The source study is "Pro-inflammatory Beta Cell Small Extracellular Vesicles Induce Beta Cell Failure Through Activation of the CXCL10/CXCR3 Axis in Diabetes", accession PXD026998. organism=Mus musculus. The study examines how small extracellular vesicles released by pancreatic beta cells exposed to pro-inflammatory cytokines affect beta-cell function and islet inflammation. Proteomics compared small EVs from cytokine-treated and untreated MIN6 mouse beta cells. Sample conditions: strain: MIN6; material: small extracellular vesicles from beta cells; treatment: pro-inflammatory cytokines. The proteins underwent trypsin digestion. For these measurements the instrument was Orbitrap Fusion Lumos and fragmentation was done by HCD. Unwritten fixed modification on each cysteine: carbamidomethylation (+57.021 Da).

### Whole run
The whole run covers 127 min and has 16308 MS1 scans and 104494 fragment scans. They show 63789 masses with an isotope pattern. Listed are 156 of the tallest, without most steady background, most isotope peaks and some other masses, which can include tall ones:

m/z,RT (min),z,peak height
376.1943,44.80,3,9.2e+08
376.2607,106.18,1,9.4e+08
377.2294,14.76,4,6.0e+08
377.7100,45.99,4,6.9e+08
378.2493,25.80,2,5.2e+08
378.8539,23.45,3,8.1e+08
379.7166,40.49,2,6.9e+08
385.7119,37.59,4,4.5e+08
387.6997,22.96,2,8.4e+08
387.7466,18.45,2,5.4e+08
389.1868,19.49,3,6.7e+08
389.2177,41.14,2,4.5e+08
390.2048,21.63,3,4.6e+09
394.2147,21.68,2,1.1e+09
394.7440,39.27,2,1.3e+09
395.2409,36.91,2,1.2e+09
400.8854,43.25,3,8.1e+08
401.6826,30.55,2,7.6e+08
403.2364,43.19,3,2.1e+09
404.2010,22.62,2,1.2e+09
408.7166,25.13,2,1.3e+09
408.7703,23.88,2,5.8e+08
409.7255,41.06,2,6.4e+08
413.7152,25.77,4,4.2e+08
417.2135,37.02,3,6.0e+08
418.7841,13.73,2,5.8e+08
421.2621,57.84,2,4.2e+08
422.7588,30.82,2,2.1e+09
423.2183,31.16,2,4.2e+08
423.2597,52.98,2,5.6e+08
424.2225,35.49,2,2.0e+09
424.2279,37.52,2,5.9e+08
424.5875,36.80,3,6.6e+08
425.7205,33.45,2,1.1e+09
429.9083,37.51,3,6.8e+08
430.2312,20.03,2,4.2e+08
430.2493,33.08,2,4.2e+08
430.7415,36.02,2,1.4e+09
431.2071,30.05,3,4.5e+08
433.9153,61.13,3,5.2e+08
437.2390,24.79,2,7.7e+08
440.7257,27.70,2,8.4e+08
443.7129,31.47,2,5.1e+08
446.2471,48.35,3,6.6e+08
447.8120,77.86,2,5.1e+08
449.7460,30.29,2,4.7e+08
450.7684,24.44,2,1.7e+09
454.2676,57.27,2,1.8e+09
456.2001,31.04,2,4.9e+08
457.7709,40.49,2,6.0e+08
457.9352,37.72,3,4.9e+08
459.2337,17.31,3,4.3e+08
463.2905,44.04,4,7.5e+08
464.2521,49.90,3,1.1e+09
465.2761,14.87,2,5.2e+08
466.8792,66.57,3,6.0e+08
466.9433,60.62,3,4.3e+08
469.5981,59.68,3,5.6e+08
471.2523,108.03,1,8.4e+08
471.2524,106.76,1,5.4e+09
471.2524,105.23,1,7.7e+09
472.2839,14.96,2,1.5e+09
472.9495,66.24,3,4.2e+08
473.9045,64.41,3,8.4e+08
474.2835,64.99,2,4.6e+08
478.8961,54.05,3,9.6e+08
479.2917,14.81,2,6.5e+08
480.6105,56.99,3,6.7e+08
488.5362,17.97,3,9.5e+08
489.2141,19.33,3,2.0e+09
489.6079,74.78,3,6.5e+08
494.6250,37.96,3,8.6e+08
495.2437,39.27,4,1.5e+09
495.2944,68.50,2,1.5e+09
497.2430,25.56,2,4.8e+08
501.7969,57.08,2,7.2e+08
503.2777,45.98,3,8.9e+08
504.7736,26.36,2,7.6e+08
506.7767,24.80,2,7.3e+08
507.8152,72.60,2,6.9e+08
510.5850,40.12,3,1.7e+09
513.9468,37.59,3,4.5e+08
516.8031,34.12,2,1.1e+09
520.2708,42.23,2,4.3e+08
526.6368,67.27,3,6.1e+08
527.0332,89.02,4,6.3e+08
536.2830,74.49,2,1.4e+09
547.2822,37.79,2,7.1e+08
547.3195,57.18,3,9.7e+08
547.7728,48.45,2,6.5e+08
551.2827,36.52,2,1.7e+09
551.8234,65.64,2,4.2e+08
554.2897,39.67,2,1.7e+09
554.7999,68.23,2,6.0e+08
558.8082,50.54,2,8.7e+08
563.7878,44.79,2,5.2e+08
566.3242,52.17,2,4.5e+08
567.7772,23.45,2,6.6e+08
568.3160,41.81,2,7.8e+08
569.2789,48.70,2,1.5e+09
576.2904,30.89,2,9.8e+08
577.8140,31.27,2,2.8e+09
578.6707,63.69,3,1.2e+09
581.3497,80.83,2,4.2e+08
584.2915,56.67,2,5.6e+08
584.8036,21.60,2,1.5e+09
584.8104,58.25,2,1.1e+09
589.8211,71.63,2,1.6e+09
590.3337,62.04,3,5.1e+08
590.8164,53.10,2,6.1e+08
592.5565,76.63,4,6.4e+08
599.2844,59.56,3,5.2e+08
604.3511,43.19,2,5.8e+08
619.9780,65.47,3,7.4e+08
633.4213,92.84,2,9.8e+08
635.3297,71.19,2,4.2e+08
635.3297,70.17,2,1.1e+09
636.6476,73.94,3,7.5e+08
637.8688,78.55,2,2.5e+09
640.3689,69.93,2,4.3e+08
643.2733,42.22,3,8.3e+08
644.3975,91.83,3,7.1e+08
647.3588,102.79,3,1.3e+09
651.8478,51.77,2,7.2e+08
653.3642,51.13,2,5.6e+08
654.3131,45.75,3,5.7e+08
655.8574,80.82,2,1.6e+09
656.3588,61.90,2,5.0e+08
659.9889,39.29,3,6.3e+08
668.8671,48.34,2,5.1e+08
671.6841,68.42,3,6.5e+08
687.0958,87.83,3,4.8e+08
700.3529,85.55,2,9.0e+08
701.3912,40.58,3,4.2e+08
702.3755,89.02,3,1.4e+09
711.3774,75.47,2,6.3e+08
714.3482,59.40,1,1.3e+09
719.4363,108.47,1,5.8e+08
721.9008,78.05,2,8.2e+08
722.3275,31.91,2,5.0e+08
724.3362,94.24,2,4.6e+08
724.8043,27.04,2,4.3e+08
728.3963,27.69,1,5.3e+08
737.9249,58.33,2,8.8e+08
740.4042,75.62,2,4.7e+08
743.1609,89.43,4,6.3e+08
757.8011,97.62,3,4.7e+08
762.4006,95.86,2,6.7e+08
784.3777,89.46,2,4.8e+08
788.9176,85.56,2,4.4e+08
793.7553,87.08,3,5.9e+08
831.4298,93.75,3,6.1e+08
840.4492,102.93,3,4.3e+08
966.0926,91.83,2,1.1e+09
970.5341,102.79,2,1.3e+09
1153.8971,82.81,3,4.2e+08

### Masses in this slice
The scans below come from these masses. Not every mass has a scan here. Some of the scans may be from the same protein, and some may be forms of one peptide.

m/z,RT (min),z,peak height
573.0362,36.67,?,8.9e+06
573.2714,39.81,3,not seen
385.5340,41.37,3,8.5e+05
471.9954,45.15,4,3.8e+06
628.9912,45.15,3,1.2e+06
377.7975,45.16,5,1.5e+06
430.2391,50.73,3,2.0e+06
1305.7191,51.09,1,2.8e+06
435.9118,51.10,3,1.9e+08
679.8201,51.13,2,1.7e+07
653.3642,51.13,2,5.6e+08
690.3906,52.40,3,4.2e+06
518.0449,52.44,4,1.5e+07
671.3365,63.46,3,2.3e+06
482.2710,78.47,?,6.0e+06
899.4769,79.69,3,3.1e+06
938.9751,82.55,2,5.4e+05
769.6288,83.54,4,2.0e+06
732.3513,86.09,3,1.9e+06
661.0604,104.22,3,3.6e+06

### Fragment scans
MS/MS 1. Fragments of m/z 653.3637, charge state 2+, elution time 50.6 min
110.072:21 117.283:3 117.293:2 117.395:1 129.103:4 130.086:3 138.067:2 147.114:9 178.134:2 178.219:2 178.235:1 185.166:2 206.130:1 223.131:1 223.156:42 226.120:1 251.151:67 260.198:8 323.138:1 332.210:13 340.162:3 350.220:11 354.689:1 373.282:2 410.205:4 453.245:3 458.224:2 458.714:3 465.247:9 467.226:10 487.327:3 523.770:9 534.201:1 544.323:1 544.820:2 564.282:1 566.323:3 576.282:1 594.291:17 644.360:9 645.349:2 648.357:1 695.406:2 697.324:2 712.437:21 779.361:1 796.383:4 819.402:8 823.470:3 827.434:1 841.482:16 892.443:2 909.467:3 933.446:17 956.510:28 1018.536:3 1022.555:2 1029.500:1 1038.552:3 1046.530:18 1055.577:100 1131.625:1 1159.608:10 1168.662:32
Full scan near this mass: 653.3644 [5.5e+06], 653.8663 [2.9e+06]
Proposed sequence: HLVDEPQNLIK 99%
Labelled peaks:
147.114  y1
260.198  y2
373.282  y3
487.327  y4
712.437  y6
841.482  y7
956.510  y8
1055.577  y9
1168.662  y10
251.151  b2
350.220  b3
465.247  b4
594.291  b5
819.402  b7
410.205  b7^2
933.446  b8
467.226  b8^2
1046.530  b9
523.770  b9^2
1159.608  b10
129.103  y1-H2O
130.086  y1-NH3
695.406  y6-NH3
823.470  y7-H2O
1038.552  y9-NH3
332.210  b3-H2O
576.282  b5-H2O
458.224  b8-H2O^2
458.714  b8-NH3^2
1029.500  b9-NH3
223.156  a2
1018.536  a9
1131.625  a10
644.360  p-H2O^2
226.120  internal PQ
340.162  internal PQN
453.245  internal PQNL
110.072  immonium H

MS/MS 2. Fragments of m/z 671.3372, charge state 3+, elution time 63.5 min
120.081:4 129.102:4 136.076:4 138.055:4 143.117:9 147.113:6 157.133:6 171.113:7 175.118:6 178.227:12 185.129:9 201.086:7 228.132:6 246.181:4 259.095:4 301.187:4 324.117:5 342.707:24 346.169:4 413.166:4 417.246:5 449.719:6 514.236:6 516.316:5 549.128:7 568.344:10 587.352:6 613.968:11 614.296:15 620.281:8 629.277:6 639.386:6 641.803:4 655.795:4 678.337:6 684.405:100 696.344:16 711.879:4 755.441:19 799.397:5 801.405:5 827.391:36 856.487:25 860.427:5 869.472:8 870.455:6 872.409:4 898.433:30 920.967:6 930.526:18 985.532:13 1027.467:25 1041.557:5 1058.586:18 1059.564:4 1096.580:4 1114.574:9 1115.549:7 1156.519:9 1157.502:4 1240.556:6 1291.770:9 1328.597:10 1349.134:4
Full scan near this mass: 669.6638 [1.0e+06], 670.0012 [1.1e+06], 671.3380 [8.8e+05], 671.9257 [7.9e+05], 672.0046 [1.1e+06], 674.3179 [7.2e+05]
Proposed sequence: RYFAGTMAEETAPAVLER 99%
Labelled peaks:
175.118  y1
417.246  y3
516.316  y4
587.352  y5
684.405  y6
342.707  y6^2
755.441  y7
856.487  y8
985.532  y9
1114.574  y10
696.344  b6
827.391  b7
898.433  b8
449.719  b8^2
1027.467  b9
514.236  b9^2
1156.519  b10
629.277  b11^2
1328.597  b12
1096.580  y10-H2O
678.337  b6-H2O
620.281  b11-H2O^2
655.795  b12-H2O^2
799.397  a7
143.117  internal AV-CO
171.113  internal AV
201.086  internal AE
259.095  internal EE
120.081  immonium F
136.076  immonium Y

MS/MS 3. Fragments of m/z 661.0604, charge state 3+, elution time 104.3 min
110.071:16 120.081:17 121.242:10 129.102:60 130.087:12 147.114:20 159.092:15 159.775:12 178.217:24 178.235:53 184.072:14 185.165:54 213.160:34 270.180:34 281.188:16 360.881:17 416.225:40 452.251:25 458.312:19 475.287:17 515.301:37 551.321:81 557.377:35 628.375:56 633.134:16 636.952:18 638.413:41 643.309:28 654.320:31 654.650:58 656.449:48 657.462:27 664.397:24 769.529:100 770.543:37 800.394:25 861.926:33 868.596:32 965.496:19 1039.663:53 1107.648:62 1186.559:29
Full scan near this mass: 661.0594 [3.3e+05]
Proposed sequence: no confident match

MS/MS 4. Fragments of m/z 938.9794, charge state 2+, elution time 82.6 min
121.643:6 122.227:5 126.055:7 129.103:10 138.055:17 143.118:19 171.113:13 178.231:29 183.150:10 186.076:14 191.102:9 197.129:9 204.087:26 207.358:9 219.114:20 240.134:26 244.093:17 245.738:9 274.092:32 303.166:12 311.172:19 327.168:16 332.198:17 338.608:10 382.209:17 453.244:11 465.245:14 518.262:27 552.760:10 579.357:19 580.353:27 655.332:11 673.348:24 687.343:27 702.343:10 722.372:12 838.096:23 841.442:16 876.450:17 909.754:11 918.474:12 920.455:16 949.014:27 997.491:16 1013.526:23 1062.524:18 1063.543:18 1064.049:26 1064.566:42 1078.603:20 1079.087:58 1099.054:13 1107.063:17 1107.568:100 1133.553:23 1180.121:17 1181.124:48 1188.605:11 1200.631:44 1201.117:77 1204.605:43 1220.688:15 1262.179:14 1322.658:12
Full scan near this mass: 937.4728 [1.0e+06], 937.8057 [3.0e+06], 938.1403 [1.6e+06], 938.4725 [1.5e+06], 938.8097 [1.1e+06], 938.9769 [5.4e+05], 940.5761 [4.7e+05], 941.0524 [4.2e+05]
Proposed sequence: AFLADPSAFAAAAPAAAATTA 90%
Labelled peaks:
191.102  y2
673.348  y8
219.114  b2
332.198  b3
518.262  b5
702.343  b7
920.455  b9
1062.524  b11
1133.553  b12
1204.605  b13
655.332  y8-H2O

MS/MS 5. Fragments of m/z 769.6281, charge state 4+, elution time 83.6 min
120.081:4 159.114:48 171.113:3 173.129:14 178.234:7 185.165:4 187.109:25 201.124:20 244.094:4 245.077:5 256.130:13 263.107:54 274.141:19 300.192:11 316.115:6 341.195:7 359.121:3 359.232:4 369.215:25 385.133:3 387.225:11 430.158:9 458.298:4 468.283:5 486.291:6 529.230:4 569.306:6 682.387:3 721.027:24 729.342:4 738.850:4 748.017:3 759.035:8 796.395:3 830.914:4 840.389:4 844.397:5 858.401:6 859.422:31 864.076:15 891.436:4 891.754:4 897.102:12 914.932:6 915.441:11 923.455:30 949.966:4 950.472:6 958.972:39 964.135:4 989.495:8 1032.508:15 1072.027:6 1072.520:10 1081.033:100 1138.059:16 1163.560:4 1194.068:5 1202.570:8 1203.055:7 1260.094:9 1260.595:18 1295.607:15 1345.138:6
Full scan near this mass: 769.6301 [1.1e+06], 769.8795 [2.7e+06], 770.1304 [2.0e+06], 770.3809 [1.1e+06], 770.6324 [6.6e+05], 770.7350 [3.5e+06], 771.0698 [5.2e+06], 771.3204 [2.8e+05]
Proposed sequence: SVSLVADENPFAQGALRSEDCFILDHGK 99%
Labelled peaks:
341.195  y3
569.306  y5
682.387  y6
989.495  y8
738.850  y12^2
830.914  y14^2
859.422  y15^2
923.455  y16^2
958.972  y17^2
1032.508  y18^2
1081.033  y19^2
721.027  y19^3
1138.059  y20^2
759.035  y20^3
1202.570  y21^2
1260.094  y22^2
840.389  y22^3
1295.607  y23^2
864.076  y23^3
1345.138  y24^2
897.102  y24^3
187.109  b2
274.141  b3
387.225  b4
486.291  b5
915.441  b9
914.932  y16-NH3^2
949.966  y17-H2O^2
950.472  y17-NH3^2
1072.027  y19-H2O^2
1072.520  y19-NH3^2
1194.068  y21-NH3^2
256.130  b3-H2O
369.215  b4-H2O
468.283  b5-H2O
159.114  a2
359.232  a4
458.298  a5
171.113  internal VA
173.129  internal SL-CO
201.124  internal SL
244.094  internal EN
245.077  internal DE
300.192  internal VSL
316.115  internal ADE
359.121  internal DEN
430.158  internal ADEN
120.081  immonium F
1260.595  y22^2 13C

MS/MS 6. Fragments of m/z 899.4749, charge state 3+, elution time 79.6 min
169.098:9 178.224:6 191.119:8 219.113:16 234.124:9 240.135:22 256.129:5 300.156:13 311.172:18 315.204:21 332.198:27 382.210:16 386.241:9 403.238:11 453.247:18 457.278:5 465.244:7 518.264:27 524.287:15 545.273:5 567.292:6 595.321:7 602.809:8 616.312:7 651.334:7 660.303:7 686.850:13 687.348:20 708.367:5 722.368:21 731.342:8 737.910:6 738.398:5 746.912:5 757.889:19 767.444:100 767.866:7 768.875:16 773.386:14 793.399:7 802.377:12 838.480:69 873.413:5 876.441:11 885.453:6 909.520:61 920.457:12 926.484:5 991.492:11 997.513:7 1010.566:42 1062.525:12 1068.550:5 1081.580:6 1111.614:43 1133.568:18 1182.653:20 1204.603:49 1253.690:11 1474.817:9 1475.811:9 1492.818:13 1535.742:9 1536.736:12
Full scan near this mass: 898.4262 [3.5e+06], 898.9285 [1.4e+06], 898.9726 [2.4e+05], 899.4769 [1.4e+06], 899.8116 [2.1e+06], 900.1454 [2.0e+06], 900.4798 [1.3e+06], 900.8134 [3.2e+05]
Compared with scan 4, this peptide measures about 819.46 Da heavier. Shared peaks include scan 4's b2, b3, b5, b9, b11, b12 and b13. Moved by the same mass: scan 4's y2 to 1010.566 (y12 here), y8 to 1492.818 (y18 here).
Proposed sequence: AFLADPSAFAAAAPAAAATTAAPAAAAAPAK 99%
Labelled peaks:
315.204  y3
386.241  y4
457.278  y5
767.444  y9
838.480  y10
909.520  y11
1010.566  y12
1111.614  y13
1182.653  y14
1253.690  y15
1492.818  y18
746.912  y18^2
219.113  b2
332.198  b3
403.238  b4
518.264  b5
773.386  b8
920.457  b9
991.492  b10
1062.525  b11
1133.568  b12
1204.603  b13
1474.817  y18-H2O
737.910  y18-H2O^2
738.398  y18-NH3^2
191.119  a2
169.098  internal AP
240.135  internal AAP
256.129  internal PSA
300.156  internal LAD
311.172  internal AAAP
382.210  internal PAAAA
453.247  internal PAAAAA
545.273  internal PSAFAA
1475.811  y18-H2O 13C

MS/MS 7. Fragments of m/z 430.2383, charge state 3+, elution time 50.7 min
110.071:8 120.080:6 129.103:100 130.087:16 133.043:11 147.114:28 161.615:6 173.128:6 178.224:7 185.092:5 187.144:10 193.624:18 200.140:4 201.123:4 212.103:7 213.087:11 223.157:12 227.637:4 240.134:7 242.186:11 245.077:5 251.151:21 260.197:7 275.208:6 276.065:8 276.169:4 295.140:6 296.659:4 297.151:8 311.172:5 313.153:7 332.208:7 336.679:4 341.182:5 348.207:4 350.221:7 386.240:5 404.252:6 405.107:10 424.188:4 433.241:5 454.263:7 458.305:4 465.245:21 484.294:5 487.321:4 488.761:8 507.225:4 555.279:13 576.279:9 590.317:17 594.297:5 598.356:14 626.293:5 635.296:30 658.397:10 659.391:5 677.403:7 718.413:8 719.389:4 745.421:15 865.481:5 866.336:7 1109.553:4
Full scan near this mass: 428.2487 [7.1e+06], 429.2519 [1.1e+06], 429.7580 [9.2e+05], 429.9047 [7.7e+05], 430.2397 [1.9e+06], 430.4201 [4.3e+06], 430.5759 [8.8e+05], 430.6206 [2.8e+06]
Proposed sequence: HLVDEPQ(-nh3)NLIK 35% / HLVDEPQN(-nh3)LIK 5%
Same sequence; the site is what is uncertain.
Labelled peaks (top candidate):
147.114  y1
260.197  y2
187.144  y3^2
487.321  y4
598.356  y5
348.207  y6^2
251.151  b2
350.221  b3
465.245  b4
594.297  b5
129.103  y1-H2O
130.087  y1-NH3
242.186  y2-H2O
332.208  b3-H2O
576.279  b5-H2O
223.157  a2
110.071  immonium H

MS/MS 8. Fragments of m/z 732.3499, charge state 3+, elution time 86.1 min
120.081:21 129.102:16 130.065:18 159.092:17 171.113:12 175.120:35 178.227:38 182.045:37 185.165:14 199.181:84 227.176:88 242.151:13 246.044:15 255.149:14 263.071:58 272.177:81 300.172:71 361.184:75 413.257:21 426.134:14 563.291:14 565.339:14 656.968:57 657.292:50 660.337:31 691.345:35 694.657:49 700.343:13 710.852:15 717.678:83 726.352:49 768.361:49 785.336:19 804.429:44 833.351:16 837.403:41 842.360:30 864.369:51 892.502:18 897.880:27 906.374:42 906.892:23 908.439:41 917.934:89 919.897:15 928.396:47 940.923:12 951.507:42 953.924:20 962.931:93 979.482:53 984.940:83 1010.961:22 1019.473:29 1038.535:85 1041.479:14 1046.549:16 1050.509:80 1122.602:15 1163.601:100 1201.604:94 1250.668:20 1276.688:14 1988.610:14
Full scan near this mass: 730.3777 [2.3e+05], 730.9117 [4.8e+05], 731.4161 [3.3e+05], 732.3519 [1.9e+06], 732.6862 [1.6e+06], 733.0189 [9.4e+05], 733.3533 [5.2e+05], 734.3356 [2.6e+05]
Proposed sequence: ILLQGTPVAQMTEDAIDGER + a calcium ion in place of two protons (+37.947 Da) (site open) 40%
Labelled peaks:
175.120  y1
361.184  y3
660.337  y6
785.336  y14^2
864.369  y16^2
928.396  y17^2
984.940  y18^2
1041.479  y19^2
694.657  y19^3
227.176  b2
199.181  a2
726.352  p-H2O^3

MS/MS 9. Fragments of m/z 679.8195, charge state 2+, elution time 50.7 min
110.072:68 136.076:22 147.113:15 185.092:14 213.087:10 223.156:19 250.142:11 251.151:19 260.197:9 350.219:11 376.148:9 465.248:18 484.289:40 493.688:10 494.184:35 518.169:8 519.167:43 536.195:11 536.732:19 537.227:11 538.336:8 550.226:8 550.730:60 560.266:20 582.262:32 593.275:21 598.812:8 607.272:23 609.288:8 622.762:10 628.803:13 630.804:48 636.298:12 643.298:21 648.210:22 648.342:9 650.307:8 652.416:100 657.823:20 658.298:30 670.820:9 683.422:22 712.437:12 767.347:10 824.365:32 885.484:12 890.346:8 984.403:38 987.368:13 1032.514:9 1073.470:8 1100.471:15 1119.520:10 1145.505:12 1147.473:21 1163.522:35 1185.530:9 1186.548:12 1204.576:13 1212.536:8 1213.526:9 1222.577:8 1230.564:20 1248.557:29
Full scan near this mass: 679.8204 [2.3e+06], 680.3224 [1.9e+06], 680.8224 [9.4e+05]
Against scan 1, this peptide measures about 52.91 Da heavier. The peaks in common include scan 1's b2, b3, b4, y1, y2 and y6. Shifted by that mass, divided by the ion's charge: that scan's b8^2 to 493.688, b9^2 to 550.226, b10 to 1212.536.
Proposed sequence: HLVDEPQNLIK with an iron(III) ion in place of three protons (+52.911 Da); the site is not settled 75%
Labelled peaks:
147.113  y1
260.197  y2
712.437  y6
251.151  b2
350.219  b3
465.248  b4
493.688  b8^2
550.226  b9^2
1212.536  b10
223.156  a2
670.820  p-H2O^2
110.072  immonium H

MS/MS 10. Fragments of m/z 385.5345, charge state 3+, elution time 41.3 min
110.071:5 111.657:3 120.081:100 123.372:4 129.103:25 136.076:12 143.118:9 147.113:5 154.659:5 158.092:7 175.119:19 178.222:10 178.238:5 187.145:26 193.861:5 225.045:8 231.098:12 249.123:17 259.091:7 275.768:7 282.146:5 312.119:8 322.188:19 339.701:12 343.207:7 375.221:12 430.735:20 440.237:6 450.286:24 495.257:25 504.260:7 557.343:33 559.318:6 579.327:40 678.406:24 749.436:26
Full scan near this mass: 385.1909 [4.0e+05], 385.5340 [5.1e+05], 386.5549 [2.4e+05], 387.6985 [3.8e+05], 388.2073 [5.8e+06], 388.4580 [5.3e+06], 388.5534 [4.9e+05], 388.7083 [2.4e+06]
Proposed sequence: FEEAVEKFR 99%
Labelled peaks:
175.119  y1
322.188  y2
450.286  y3
579.327  y4
678.406  y5
339.701  y5^2
749.436  y6
375.221  y6^2
504.260  y8^2
158.092  y1-NH3
430.735  y7-H2O^2
495.257  y8-H2O^2
249.123  a2
120.081  immonium F

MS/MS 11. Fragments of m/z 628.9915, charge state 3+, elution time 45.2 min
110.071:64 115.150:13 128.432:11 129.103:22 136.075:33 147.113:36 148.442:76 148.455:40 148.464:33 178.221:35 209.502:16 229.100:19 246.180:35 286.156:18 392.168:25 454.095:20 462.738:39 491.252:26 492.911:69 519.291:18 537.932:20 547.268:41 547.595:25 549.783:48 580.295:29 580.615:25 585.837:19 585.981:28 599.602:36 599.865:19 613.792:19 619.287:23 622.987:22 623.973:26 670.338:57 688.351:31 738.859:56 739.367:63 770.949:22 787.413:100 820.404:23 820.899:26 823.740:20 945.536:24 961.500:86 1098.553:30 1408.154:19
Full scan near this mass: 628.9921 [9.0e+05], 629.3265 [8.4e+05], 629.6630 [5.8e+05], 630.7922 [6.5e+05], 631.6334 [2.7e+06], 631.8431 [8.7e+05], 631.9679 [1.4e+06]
Proposed sequence: ERPAYAVHGNMLHYVK 99%
Labelled peaks:
147.113  y1
246.180  y2
961.500  y8
1098.553  y9
549.783  y9^2
585.981  y15^3
286.156  b2
688.351  b6
787.413  b7
462.738  b8^2
491.252  b9^2
613.792  b11^2
670.338  b12^2
738.859  b13^2
820.404  b14^2
129.103  y1-H2O
622.987  p-H2O^3
110.071  immonium H
136.075  immonium Y
739.367  b13^2 13C
820.899  b14^2 13C

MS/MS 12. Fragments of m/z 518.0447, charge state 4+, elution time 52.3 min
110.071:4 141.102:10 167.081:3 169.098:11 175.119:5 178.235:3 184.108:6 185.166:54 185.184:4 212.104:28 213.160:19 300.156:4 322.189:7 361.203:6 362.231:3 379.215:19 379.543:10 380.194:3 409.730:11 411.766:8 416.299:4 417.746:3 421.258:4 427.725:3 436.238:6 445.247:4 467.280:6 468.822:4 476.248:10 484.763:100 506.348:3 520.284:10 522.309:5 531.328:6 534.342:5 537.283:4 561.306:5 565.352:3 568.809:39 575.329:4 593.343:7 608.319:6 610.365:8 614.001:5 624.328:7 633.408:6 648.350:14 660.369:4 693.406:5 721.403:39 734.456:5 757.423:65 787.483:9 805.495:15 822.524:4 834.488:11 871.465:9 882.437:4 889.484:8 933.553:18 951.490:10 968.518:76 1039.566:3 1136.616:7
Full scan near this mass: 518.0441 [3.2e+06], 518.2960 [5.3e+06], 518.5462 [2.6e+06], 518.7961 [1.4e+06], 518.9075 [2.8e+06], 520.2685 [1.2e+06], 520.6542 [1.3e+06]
Proposed sequence: VILAHVTAQPAPNPEDLKR 99%
Labelled peaks:
175.119  y1
416.299  y3
531.328  y4
660.369  y5
757.423  y6
379.215  y6^2
871.465  y7
436.238  y7^2
968.518  y8
484.763  y8^2
1039.566  y9
520.284  y9^2
1136.616  y10
568.809  y10^2
379.543  y10^3
213.160  b2
534.342  b5
633.408  b6
734.456  b7
805.495  b8
933.553  b9
467.280  b9^2
427.725  y7-NH3^2
951.490  y8-NH3
476.248  y8-NH3^2
624.328  y11-NH3^2
787.483  b8-H2O
185.166  a2
506.348  a5
141.102  internal PA-CO
169.098  internal PA
184.108  internal PN-CO
212.104  internal PN
322.189  internal LAH
380.194  internal PAPN
421.258  internal LAHV
110.071  immonium H

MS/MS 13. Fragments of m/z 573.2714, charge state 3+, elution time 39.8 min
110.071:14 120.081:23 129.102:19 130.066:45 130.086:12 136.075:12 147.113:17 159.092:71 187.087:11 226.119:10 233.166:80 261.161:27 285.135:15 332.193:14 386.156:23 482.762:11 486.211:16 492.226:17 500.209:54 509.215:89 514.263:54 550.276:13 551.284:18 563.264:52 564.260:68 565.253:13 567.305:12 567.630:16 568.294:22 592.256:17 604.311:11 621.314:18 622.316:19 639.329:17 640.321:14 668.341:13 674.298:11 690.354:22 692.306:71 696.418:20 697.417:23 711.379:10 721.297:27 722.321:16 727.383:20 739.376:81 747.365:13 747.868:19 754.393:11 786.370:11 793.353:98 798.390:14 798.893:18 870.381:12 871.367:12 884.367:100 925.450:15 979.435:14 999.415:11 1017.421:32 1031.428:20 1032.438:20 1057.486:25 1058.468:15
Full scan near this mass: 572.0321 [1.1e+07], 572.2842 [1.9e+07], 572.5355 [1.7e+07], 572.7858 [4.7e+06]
Proposed sequence: GNDKVPGAWTEACGQK 99%
Labelled peaks:
147.113  y1
332.193  y3
492.226  y4
563.264  y5
692.306  y6
793.353  y7
979.435  y8
514.263  b5
668.341  b7
739.376  b8
925.450  b9
722.321  b14^2
129.102  y1-H2O
130.086  y1-NH3
674.298  y6-H2O
711.379  a8
226.119  internal PGA
159.092  immonium W

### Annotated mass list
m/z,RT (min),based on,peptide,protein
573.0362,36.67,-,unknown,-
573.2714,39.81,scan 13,GNDKVPGAWTEACGQK,-
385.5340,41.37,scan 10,FEEAVEKFR,Copa
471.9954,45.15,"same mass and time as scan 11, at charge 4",ERPAYAVHGNMLHYVK,Copa
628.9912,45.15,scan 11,ERPAYAVHGNMLHYVK,Copa
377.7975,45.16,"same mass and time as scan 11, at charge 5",ERPAYAVHGNMLHYVK,Copa
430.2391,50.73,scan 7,HLVDEPQ(-nh3)NLIK (only a guess),-
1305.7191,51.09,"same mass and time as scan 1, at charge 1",HLVDEPQNLIK,-
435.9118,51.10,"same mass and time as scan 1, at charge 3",HLVDEPQNLIK,-
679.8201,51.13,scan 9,HLVDEPQNLIK with an iron(III) ion in place of three protons (+52.911 Da); the site is not settled (uncertain),-
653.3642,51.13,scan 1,HLVDEPQNLIK,-
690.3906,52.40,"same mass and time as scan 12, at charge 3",VILAHVTAQPAPNPEDLKR,-
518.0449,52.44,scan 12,VILAHVTAQPAPNPEDLKR,-
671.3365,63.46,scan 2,RYFAGTMAEETAPAVLER,-
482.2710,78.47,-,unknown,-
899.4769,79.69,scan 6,AFLADPSAFAAAAPAAAATTAAPAAAAAPAK,Rplp0
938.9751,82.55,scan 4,AFLADPSAFAAAAPAAAATTA,Rplp0
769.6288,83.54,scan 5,SVSLVADENPFAQGALRSEDCFILDHGK,-
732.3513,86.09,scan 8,"ILLQGTPVAQMTEDAIDGER plus a calcium ion in place of two protons (+37.947 Da), site not determined (only a guess)",-
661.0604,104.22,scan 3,unknown,-

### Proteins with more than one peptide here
- Scans 4 and 6: 2 peptides of Large ribosomal subunit protein uL10 (Rplp0, P14869). These scans cover residues 267-297 of its 317 residues.
- Scans 10 and 11: 2 peptides of Coatomer subunit alpha (Copa, Q8CIE6). These scans cover residues 322-337 and 1022-1030 of its 1224 residues.